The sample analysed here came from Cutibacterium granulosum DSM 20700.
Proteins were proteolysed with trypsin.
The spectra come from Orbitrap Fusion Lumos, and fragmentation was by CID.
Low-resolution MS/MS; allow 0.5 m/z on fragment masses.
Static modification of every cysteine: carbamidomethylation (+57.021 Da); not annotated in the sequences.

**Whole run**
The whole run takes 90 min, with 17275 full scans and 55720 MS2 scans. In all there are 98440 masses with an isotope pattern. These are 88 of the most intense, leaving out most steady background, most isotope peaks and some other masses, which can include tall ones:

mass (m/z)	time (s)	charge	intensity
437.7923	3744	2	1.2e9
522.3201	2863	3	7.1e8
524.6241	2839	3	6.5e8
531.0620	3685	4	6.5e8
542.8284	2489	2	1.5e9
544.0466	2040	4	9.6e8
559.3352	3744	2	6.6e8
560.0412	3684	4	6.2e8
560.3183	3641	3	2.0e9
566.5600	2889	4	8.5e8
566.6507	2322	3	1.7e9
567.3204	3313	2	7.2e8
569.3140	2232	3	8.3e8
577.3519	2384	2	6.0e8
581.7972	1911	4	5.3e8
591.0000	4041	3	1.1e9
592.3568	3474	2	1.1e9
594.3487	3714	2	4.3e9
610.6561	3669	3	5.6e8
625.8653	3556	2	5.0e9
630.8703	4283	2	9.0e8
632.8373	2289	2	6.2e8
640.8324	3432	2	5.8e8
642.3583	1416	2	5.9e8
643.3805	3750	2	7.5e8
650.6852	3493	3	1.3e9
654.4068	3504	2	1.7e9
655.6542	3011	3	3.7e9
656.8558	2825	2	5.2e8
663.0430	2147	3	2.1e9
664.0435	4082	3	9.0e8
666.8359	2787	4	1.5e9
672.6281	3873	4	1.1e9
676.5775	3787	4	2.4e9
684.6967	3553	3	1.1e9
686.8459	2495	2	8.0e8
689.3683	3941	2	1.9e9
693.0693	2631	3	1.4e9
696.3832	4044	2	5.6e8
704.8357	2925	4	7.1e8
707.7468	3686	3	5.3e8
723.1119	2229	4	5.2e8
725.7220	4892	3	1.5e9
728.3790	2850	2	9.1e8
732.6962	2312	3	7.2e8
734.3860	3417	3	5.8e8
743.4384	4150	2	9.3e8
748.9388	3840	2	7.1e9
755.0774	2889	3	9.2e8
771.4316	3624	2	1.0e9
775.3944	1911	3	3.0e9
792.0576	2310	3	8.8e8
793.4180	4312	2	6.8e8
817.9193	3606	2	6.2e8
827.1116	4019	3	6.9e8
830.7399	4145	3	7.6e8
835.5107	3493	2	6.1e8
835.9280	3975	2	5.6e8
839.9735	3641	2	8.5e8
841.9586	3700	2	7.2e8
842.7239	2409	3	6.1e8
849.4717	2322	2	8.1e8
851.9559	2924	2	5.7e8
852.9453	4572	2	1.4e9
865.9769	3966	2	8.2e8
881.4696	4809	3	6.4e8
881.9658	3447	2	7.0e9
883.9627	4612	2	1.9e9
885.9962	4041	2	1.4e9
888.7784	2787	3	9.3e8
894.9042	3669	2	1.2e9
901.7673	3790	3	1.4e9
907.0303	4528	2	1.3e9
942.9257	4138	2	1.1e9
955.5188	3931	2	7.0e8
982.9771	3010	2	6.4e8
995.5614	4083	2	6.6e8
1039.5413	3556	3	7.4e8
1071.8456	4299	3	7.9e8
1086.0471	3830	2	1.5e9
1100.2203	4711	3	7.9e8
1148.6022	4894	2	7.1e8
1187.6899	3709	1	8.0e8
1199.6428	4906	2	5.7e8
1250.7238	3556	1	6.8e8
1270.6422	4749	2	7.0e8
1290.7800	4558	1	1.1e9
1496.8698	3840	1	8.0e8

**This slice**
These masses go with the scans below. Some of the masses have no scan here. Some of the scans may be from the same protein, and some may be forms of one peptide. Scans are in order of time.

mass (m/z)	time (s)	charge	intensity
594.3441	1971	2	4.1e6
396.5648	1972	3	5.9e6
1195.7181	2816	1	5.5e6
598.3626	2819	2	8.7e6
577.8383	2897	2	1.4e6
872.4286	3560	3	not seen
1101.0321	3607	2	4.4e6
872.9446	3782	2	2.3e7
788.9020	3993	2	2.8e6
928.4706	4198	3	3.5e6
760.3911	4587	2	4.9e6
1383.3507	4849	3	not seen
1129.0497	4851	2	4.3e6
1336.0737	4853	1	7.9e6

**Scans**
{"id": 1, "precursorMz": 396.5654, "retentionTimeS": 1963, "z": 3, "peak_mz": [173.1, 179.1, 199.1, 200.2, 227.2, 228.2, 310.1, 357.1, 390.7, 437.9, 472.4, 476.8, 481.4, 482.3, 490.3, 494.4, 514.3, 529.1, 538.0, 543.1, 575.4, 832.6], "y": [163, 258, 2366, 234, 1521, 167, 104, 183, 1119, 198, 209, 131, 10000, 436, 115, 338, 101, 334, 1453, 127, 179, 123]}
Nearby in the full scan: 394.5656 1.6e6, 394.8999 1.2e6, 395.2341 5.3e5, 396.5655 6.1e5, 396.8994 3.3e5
Fragment annotation: 481.4 is y8^2; 538.0 is y9^2 +L; 227.2 is b2 +LL; 514.3 is b5 +SSL; 472.4 is y8-H2O^2; 199.1 is a2; 390.7 is precursor-H2O^3
Ranking:
1. LLSSLVQHYK [very strong, 99%]
Source protein: IrrE N-terminal-like domain-containing protein (H641_03737, U1EZS9)

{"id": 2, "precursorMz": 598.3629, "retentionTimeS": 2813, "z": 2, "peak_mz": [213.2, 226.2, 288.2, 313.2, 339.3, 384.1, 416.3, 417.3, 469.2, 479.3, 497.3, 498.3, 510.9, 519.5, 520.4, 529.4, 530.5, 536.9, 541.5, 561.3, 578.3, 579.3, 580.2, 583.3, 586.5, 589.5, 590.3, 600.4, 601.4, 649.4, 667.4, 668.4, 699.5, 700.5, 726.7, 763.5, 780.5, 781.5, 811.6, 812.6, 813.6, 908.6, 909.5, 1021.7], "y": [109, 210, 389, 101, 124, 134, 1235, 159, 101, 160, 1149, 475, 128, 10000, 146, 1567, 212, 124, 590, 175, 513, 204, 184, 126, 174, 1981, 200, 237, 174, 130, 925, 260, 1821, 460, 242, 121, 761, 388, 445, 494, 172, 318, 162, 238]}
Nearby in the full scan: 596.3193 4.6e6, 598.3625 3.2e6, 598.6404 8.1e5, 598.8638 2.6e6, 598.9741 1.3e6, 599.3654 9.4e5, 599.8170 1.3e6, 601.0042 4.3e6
Fragment annotation: 288.2 is y2 +LR; 416.3 is y3 +Q; 529.4 is y4 +I; 600.4 is y5 +A; 699.5 is y6 +V; 812.6 is y7 +I; 519.5 is y9^2 +PQ; 497.3 is b5; 667.4 is b7 +VA; 780.5 is b8 +I; 908.6 is b9 +Q; 1021.7 is b10 +L; 578.3 is b6-H2O; 649.4 is b7-H2O; 589.5 is precursor-H2O^2; 417.3 is y3 iso1; 498.3 is b5 iso1; 530.5 is y4 iso1; 668.4 is b7 iso1; 700.5 is y6 iso1; 781.5 is b8 iso1; 813.6 is y7 iso1; 909.5 is b9 iso1
Ranking:
1. ASPQIVAIQLR [very strong, 99%]
Source protein: IrrE N-terminal-like domain-containing protein (H641_03737, U1EZS9)

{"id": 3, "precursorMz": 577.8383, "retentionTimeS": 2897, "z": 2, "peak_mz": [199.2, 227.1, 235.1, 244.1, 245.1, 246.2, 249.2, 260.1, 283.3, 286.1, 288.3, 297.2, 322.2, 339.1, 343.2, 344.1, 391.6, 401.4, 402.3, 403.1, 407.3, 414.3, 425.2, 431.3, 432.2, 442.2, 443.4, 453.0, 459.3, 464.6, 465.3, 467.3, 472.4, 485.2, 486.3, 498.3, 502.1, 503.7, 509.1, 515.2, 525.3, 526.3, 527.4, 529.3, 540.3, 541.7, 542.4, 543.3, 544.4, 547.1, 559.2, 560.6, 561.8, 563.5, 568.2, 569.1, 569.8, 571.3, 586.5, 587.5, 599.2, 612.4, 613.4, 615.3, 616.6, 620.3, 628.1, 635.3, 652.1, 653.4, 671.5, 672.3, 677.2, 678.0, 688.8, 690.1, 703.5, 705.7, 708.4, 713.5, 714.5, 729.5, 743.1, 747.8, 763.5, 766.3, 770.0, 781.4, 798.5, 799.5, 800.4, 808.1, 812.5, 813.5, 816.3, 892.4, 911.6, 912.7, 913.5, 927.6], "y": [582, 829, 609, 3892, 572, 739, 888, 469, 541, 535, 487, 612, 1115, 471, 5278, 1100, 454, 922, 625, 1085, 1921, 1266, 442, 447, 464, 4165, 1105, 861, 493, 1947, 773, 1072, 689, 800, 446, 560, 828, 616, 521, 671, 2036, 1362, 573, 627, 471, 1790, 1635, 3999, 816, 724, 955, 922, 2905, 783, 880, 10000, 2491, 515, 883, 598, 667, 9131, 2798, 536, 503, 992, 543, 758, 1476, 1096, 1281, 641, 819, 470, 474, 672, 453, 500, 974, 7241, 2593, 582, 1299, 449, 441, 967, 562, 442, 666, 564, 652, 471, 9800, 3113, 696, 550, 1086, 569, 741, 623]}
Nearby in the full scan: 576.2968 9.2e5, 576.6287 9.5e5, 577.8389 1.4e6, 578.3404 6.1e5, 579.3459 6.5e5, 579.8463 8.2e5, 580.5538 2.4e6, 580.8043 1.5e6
Fragment annotation: 246.2 is y2 +AR; 612.4 is y6; 713.5 is y7 +T; 812.5 is y8 +V; 911.6 is y9 +V; 244.1 is b2 +WG; 343.2 is b3 +V; 442.2 is b4 +V; 543.3 is b5 +T; 498.3 is y5-NH3; 525.3 is b5-H2O; 414.3 is a4; 569.1 is precursor-H2O^2; 443.4 is b4 iso1; 544.4 is b5 iso1; 613.4 is y6 iso1; 714.5 is y7 iso1; 813.5 is y8 iso1; 912.7 is y9 iso1
Ranking:
1. WGVVTPAVVAR [very strong, 99%]
Source protein: IrrE N-terminal-like domain-containing protein (H641_03737, U1EZS9)

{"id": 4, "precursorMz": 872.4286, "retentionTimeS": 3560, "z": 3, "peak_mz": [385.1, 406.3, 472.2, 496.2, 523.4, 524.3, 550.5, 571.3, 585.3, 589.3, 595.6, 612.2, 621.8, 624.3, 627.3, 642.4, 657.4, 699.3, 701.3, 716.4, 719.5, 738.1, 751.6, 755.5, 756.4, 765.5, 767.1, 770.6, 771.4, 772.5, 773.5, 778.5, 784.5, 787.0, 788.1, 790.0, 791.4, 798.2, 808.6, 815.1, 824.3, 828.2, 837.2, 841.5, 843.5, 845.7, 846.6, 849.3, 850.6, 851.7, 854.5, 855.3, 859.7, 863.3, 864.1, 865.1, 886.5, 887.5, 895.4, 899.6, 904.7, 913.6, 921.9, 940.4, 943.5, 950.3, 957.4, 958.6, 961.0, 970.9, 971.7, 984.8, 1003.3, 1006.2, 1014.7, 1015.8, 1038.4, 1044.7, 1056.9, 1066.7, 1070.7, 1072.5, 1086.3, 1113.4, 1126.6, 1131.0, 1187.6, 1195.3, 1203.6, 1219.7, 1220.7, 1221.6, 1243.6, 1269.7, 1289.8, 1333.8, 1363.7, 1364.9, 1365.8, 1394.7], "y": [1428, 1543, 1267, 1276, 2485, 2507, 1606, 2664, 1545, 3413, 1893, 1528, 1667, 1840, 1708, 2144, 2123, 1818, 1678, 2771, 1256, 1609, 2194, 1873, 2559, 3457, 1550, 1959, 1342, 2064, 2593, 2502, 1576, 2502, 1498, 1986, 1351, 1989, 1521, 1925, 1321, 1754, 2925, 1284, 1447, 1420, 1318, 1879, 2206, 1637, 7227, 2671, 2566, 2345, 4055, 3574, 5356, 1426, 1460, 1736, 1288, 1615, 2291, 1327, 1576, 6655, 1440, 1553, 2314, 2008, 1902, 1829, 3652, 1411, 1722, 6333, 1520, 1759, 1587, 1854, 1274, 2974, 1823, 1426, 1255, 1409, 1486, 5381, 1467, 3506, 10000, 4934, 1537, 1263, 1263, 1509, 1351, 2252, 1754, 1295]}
Fragment annotation: 957.4 is y9; 1072.5 is y10 +D; 621.8 is y12^2 +AV; 751.6 is y14^2 +CV; 787.0 is y15^2 +A; 950.3 is y19^2; 1015.8 is y20^2 +M; 585.3 is b5; 716.4 is b6 +M; 773.5 is b7 +G; 943.5 is b9 +IG; 913.6 is b18^2; 1220.7 is b24^2; 940.4 is y9-NH3; 755.5 is b7-H2O; 886.5 is y8 or b8
Ranking:
1. LIEQTMGIGVACVAVDAPGHGMTMR via the M+1 peak [very strong, 99%]
Source protein: IrrE N-terminal-like domain-containing protein (H641_03737, U1EZS9)

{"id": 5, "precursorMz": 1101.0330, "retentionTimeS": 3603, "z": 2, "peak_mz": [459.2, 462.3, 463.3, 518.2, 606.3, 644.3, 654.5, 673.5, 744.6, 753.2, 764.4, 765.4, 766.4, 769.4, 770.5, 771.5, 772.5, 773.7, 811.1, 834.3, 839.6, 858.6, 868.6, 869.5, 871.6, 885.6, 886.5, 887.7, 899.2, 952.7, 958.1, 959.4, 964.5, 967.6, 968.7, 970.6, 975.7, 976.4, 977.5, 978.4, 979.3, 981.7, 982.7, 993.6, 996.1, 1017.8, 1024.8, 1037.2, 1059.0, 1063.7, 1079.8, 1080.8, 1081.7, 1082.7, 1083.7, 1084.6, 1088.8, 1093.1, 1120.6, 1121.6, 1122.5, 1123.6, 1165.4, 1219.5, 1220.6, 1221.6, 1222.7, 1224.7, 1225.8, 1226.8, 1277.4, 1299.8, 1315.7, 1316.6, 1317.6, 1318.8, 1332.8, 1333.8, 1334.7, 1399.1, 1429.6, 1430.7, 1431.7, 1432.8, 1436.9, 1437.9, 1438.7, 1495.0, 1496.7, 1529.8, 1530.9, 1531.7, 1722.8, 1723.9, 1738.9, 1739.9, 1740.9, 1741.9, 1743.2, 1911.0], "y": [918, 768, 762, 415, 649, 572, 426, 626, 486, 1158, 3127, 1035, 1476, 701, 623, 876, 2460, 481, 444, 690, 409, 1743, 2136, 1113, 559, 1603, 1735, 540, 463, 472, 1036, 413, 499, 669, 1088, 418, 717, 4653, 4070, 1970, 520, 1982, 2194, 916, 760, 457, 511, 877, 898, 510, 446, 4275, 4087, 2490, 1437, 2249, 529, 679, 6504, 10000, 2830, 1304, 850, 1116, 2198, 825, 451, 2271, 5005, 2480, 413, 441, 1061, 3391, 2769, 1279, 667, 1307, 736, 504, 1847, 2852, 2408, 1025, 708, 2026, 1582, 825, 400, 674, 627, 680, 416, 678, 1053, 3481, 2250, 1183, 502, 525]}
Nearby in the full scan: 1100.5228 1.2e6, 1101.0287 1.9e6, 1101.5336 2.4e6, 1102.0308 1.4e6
Fragment annotation: 1219.5 is y11; 1316.6 is y12 +P; 1429.6 is y13 +L; 772.5 is b6; 885.6 is b7 +L; 982.7 is b8 +P; 871.6 is y8-NH3; 1299.8 is y12-NH3; 964.5 is b8-H2O; 1529.8 is a13; 1317.6 is y12 iso1
Ranking:
1. LYFMCGLPTETDEDVLGIK [weak, 45%]
Source protein: Fe-S oxidoreductase (L860_02140, A0A9X5R4V2), if the peptide is right

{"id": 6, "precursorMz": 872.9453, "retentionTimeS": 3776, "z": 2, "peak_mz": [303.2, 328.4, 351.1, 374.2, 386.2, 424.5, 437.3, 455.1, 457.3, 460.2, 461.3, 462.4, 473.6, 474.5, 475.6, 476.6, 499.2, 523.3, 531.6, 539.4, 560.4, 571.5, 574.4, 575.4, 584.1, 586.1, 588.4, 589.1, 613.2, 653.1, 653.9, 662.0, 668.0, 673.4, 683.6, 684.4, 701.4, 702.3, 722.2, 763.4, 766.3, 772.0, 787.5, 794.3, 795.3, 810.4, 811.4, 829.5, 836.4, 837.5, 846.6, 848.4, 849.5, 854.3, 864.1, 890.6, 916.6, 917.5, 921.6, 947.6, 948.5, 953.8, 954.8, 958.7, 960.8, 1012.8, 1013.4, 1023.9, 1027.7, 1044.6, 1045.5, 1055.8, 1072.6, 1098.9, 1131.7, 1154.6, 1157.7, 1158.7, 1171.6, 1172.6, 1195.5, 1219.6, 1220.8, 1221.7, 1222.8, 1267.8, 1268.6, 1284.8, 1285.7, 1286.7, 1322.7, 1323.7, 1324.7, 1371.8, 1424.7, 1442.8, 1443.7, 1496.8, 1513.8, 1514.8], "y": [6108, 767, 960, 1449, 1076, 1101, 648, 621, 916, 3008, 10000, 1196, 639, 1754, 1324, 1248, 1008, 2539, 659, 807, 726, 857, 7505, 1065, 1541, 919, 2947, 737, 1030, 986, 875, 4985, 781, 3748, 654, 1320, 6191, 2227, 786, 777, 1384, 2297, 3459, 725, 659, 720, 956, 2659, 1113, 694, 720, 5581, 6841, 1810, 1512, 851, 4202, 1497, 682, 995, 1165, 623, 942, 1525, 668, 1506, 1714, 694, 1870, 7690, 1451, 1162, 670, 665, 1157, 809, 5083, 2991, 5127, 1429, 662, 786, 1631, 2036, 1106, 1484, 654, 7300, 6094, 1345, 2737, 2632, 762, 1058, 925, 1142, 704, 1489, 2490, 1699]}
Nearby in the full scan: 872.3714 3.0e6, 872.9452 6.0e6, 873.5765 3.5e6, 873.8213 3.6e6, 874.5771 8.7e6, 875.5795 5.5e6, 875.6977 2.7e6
Fragment annotation: 303.2 is y3 +AGR; 374.2 is y4 +A; 461.3 is y5 +S; 574.4 is y6 +I; 673.4 is y7 +V; 787.5 is y8 +N; 916.6 is y9 +E; 1044.6 is y10 +Q; 1157.7 is y11 +L; 1285.7 is y12 +Q; 772.0 is y14^2 +WA; 460.2 is b4; 588.4 is b5 +Q; 701.4 is b6 +L; 829.5 is b7 +Q; 1072.6 is b9 +EN; 1171.6 is b10 +V; 1284.8 is b11 +I; 1371.8 is b12 +S; 1442.8 is b13 +A; 1513.8 is b14 +A; 684.4 is b6-NH3; 811.4 is b7-H2O; 1154.6 is b10-NH3; 1424.7 is b13-H2O; 1496.8 is b14-NH3; 560.4 is a5; 864.1 is precursor-H2O^2; 462.4 is y5 iso1; 575.4 is y6 iso1; 702.3 is b6 iso1; 917.5 is y9 iso1; 1045.5 is y10 iso1; 1158.7 is y11 iso1; 1172.6 is b10 iso1; 1286.7 is y12 iso1; 1443.7 is b13 iso1; 1514.8 is b14 iso1
Ranking:
1. AMWAQLQENVISAAGR [very strong, 99%]
Source protein: Lipoprotein (H641_08295, U1GEX4)

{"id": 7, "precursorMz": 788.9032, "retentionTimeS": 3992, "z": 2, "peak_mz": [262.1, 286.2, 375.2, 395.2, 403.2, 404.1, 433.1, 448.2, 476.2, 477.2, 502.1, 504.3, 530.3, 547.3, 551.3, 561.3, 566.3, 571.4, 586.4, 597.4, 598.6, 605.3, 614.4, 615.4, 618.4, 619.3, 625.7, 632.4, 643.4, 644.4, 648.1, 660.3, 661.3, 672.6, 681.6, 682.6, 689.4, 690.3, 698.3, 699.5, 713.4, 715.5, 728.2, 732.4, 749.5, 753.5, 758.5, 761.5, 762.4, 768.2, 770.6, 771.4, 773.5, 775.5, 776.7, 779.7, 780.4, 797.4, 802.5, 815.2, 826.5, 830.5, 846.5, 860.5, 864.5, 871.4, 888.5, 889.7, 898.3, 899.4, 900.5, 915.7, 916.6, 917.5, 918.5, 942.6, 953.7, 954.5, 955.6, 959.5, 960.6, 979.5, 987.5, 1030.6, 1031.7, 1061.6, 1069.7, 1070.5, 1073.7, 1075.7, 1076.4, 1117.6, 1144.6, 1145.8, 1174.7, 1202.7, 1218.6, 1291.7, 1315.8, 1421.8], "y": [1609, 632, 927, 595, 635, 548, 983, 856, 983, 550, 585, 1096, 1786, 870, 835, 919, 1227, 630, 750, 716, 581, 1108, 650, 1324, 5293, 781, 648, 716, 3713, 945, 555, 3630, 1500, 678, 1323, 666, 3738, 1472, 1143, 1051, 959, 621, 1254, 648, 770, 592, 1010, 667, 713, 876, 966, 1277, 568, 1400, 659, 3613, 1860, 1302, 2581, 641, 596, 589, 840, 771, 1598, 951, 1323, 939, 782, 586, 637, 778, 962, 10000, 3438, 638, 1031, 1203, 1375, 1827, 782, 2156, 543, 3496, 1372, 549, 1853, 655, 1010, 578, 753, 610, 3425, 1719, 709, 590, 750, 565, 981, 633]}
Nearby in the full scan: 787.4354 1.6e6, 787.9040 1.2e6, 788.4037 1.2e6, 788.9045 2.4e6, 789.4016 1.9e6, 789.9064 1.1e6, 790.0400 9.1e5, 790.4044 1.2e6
Fragment annotation: 262.1 is y2 +SR; 375.2 is y3 +L; 504.3 is y4 +E; 618.4 is y5 +N; 689.4 is y6 +A; 802.5 is y7 +L; 917.5 is y8 +D; 1030.6 is y9 +I; 1144.6 is y10 +N; 1291.7 is y11 +F; 286.2 is b3 +VDA; 433.1 is b4 +F; 547.3 is b5 +N; 660.3 is b6 +I; 775.5 is b7 +D; 888.5 is b8 +L; 959.5 is b9 +A; 1073.7 is b10 +N; 1202.7 is b11 +E; 1315.8 is b12 +L; 900.5 is y8-NH3; 530.3 is b5-NH3; 643.4 is b6-NH3; 871.4 is b8-NH3; 942.6 is b9-NH3; 632.4 is a6; 860.5 is a8; 1174.7 is a11; 779.7 is precursor-H2O^2; 619.3 is y5 iso1; 644.4 is b6-NH3 iso1; 661.3 is b6 iso1; 690.3 is y6 iso1; 776.7 is b7 iso1; 889.7 is b8 iso1; 918.5 is y8 iso1; 960.6 is b9 iso1; 1031.7 is y9 iso1; 1145.8 is y10 iso1
Ranking:
1. VDAFNIDLANELSR [very strong, 99%]
Source protein: Fe-S oxidoreductase (L860_02140, A0A9X5R4V2)

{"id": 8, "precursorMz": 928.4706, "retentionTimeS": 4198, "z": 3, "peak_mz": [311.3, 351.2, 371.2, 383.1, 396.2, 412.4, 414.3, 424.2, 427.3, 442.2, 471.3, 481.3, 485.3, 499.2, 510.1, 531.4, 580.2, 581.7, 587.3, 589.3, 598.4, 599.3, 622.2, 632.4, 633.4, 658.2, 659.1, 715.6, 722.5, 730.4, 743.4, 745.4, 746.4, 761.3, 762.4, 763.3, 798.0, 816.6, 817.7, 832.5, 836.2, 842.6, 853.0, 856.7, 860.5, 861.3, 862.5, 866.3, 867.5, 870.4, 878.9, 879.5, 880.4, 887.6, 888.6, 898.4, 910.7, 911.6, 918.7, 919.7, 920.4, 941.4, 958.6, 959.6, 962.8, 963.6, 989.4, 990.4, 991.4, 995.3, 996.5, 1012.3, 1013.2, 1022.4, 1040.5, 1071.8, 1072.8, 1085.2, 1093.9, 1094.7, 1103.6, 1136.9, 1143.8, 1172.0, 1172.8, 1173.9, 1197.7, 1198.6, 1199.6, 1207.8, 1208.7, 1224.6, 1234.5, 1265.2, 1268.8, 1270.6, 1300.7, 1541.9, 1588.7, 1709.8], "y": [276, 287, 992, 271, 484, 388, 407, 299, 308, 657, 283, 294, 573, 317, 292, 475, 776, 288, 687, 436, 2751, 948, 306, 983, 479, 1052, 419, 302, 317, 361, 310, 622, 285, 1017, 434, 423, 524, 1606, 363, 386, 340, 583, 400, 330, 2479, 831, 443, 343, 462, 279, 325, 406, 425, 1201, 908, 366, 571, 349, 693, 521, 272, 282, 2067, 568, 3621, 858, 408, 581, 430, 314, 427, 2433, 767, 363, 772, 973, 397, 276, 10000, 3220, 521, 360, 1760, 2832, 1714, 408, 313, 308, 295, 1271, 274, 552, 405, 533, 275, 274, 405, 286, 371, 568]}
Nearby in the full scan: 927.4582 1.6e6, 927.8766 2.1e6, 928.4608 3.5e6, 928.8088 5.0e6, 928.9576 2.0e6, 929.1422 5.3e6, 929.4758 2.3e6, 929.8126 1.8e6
Fragment annotation: 658.2 is y11^2; 962.8 is y16^2; 1012.3 is y17^2 +V; 1172.0 is y20^2 +GVY; 371.2 is b4; 442.2 is b5 +A; 499.2 is b6 +G; 761.3 is b8 +VY; 860.5 is b9 +V; 427.3 is y3-NH3; 481.3 is b6-H2O; 743.4 is b8-H2O; 598.4 is y5 or b7; 1093.9 is y18^2 or b20^2; 762.4 is b8 iso1; 861.3 is b9 iso1
Ranking:
1. LAADAGVYVPSFYDVEYLPDGPIRR [strong, 90%]
Source protein: Fe-S oxidoreductase (L860_02140, A0A9X5R4V2)

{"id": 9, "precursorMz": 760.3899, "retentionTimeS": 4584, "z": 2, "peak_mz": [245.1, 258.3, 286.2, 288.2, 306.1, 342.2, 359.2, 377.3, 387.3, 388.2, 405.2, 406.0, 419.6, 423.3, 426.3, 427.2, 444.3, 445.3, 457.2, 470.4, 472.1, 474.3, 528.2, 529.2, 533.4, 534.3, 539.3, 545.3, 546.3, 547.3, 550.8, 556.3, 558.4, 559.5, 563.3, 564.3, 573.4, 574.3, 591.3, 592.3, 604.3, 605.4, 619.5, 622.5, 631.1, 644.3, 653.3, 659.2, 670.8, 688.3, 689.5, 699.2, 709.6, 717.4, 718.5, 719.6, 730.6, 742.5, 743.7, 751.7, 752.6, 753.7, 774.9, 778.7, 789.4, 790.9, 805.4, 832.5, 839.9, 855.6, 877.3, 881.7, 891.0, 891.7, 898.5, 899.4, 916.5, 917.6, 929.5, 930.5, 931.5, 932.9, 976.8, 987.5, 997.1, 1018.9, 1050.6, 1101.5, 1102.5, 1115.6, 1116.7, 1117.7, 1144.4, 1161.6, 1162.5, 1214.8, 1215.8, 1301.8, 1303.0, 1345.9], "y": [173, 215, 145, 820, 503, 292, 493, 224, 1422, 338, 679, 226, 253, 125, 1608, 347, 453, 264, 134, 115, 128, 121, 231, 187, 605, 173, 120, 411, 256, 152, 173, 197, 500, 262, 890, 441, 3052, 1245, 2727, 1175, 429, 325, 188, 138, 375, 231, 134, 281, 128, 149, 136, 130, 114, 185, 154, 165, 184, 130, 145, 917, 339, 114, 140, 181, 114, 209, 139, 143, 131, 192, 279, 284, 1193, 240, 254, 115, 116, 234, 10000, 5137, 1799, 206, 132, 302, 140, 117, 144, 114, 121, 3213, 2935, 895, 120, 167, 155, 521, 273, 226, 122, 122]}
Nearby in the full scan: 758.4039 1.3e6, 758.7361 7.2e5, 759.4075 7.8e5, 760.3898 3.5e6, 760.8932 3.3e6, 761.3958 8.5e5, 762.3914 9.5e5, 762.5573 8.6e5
Fragment annotation: 533.4 is y4; 604.3 is y5 +A; 359.2 is y6^2 +L; 929.5 is y8 +PD; 1115.6 is y9 +W; 558.4 is y9^2; 1301.8 is y11 +SV; 405.2 is b4; 591.3 is b5 +W; 987.5 is b9; 387.3 is b4-H2O; 573.4 is b5-H2O; 898.5 is b8-H2O; 377.3 is a4; 563.3 is a5; 288.2 is b3-H2O or y2-H2O; 751.7 is precursor-H2O^2; 534.3 is y4 iso1; 574.3 is b5-H2O iso1; 592.3 is b5 iso1; 899.4 is b8-H2O iso1; 930.5 is y8 iso1
Ranking:
1. AFSVWPDLANLMR [very strong, 99%]
Source protein: Fe-S oxidoreductase (L860_02140, A0A9X5R4V2)

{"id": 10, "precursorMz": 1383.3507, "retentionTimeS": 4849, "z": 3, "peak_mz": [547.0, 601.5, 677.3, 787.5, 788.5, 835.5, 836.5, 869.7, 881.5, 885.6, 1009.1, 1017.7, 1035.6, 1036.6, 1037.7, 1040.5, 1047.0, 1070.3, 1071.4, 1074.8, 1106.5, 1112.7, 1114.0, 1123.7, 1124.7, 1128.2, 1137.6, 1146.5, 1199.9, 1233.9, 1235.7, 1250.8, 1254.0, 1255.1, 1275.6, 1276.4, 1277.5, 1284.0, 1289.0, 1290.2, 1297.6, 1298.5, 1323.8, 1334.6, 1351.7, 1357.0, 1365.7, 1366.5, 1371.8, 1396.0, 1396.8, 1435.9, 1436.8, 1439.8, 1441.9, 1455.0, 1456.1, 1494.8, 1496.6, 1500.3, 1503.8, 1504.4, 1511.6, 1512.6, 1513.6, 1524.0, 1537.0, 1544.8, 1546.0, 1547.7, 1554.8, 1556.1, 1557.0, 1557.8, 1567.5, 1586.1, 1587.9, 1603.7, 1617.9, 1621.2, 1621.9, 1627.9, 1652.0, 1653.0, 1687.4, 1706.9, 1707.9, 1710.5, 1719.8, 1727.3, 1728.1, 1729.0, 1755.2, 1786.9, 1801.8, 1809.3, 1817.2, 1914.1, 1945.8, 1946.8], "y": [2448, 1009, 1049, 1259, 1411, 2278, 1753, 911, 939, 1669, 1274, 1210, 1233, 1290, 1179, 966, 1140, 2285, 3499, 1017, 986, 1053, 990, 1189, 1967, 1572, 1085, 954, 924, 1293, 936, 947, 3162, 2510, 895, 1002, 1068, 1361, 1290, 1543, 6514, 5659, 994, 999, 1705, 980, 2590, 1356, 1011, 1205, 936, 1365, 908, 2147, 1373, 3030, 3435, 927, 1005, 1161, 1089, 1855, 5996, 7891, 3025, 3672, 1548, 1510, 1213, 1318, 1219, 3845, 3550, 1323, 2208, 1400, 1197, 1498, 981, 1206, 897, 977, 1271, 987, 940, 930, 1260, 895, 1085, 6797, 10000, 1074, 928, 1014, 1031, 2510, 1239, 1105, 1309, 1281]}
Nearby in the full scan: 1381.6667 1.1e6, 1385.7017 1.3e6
Fragment annotation: 601.5 is y5; 787.5 is y6 +W; 1128.2 is y19^2; 1297.6 is y22^2 +PNQ; 1439.8 is y25^2 +VGQ; 1504.4 is y26^2 +E; 1586.1 is y27^2 +Y; 1621.2 is y28^2 +A; 1727.3 is y30^2 +PD; 1809.3 is y31^2 +Y; 1554.8 is b13; 1124.7 is b20^2; 677.3 is b5-H2O; 1351.7 is b11-H2O; 1254.0 is b22-H2O^2; 1914.1 is b33-H2O^2
Ranking:
1. WTLMYPDAYEVGQPNQGLAILYEVLN(deam)EHDWILAER [very weak, 25%]
2. WTLMYPDAYEVGQPN(deam)QGLAILYEVLNEHDWILAER [very weak, 20%]
3. WTLMYPDAYEVGQPNQ(deam)GLAILYEVLNEHDWILAER [very weak, 15%]
These differ only in where the modification sits.
Source protein: Fe-S oxidoreductase (L860_02140, A0A9X5R4V2), if the peptide is right

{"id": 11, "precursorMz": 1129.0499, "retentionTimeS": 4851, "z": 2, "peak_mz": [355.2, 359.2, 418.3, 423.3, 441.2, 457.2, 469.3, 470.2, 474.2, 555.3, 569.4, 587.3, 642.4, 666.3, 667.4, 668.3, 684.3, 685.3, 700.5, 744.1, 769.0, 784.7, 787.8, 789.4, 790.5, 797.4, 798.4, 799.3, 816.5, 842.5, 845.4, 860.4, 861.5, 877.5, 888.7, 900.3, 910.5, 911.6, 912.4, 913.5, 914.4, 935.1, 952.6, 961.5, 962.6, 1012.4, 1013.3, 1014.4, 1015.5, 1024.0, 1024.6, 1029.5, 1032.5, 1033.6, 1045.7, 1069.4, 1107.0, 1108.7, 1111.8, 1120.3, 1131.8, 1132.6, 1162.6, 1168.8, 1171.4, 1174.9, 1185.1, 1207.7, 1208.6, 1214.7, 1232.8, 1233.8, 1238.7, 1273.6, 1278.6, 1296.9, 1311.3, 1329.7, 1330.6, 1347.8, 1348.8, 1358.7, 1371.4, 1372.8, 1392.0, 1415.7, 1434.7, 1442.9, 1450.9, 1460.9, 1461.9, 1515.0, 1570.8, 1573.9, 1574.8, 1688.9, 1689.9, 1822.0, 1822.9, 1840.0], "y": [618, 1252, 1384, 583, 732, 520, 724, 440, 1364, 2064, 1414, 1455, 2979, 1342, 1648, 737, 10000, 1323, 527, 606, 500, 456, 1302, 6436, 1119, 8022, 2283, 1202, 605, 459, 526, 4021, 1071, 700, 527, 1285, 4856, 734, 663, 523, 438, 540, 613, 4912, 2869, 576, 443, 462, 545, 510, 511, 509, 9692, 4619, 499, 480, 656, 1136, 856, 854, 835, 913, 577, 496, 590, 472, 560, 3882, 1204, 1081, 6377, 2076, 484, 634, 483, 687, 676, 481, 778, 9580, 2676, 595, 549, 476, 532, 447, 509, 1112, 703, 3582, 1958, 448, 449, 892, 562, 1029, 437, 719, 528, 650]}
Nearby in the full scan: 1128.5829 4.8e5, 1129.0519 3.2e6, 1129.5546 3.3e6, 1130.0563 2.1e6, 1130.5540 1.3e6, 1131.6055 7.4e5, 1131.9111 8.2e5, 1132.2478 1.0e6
Fragment annotation: 418.3 is y3 +GWR; 555.3 is y4 +H; 642.4 is y5 +S; 789.4 is y6 +F; 860.4 is y7 +A; 961.5 is y8 +T; 1032.5 is y9 +A; 1232.8 is y11 +TV; 1347.8 is y12 +D; 1460.9 is y13 +I; 1573.9 is y14 +L; 787.8 is y14^2; 1688.9 is y15 +D; 441.2 is b4; 569.4 is b5 +Q; 684.3 is b6 +D; 797.4 is b7 +L; 910.5 is b8 +I; 1840.0 is b17; 842.5 is y7-H2O; 1214.7 is y11-H2O; 1329.7 is y12-H2O; 1330.6 is y12-NH3; 1442.9 is y13-H2O; 423.3 is b4-H2O; 666.3 is b6-H2O; 667.4 is b6-NH3; 1108.7 is b10-H2O; 1207.7 is b11-H2O; 1450.9 is b14-H2O; 1822.0 is b17-H2O; 1120.3 is precursor-H2O^2; 668.3 is b6-NH3 iso1; 685.3 is b6 iso1; 790.5 is y6 iso1; 798.4 is b7 iso1; 861.5 is y7 iso1; 911.6 is b8 iso1; 962.6 is y8 iso1; 1033.6 is y9 iso1; 1233.8 is y11 iso1; 1348.8 is y12 iso1; 1461.9 is y13 iso1; 1574.8 is y14 iso1; 1689.9 is y15 iso1
Ranking:
1. (pyro)-QVTEQDLIDTVATAFSHGWR [very strong, 99%]
Source protein: Fe-S oxidoreductase (L860_02140, A0A9X5R4V2)

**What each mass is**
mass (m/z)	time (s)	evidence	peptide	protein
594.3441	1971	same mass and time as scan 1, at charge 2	LLSSLVQHYK	IrrE N-terminal-like domain-containing protein (U1EZS9)
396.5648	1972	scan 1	LLSSLVQHYK	IrrE N-terminal-like domain-containing protein (U1EZS9)
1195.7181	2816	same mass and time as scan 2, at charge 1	ASPQIVAIQLR	IrrE N-terminal-like domain-containing protein (U1EZS9)
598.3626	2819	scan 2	ASPQIVAIQLR	IrrE N-terminal-like domain-containing protein (U1EZS9)
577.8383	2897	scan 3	WGVVTPAVVAR	IrrE N-terminal-like domain-containing protein (U1EZS9)
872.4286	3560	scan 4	LIEQTMGIGVACVAVDAPGHGMTMR via the M+1 peak	IrrE N-terminal-like domain-containing protein (U1EZS9)
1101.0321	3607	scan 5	LYFMCGLPTETDEDVLGIK (only a guess)	Fe-S oxidoreductase (A0A9X5R4V2), if the peptide is right
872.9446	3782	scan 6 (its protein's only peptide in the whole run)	AMWAQLQENVISAAGR	Lipoprotein (U1GEX4) (rests on one peptide)
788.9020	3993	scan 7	VDAFNIDLANELSR	Fe-S oxidoreductase (A0A9X5R4V2)
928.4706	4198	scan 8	LAADAGVYVPSFYDVEYLPDGPIRR	Fe-S oxidoreductase (A0A9X5R4V2)
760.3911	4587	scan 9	AFSVWPDLANLMR	Fe-S oxidoreductase (A0A9X5R4V2)
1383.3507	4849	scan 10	WTLMYPDAYEVGQPNQGLAILYEVLN(deam)EHDWILAER (only a guess)	Fe-S oxidoreductase (A0A9X5R4V2), if the peptide is right
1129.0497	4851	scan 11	(pyro)-QVTEQDLIDTVATAFSHGWR	Fe-S oxidoreductase (A0A9X5R4V2)
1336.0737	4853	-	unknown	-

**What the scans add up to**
- Scans 1, 2, 3 and 4: 4 peptides of IrrE N-terminal-like domain-containing protein (H641_03737, U1EZS9). These scans cover residues 31-55, 135-155 and 212-222 of its 273 residues.
- Scans 7, 8, 9 and 11: 4 peptides of Fe-S oxidoreductase (L860_02140, A0A9X5R4V2). These scans cover residues 78-90, 202-226, 353-366 and 391-410 of its 646 residues. Scans 5 and 10 may belong here too.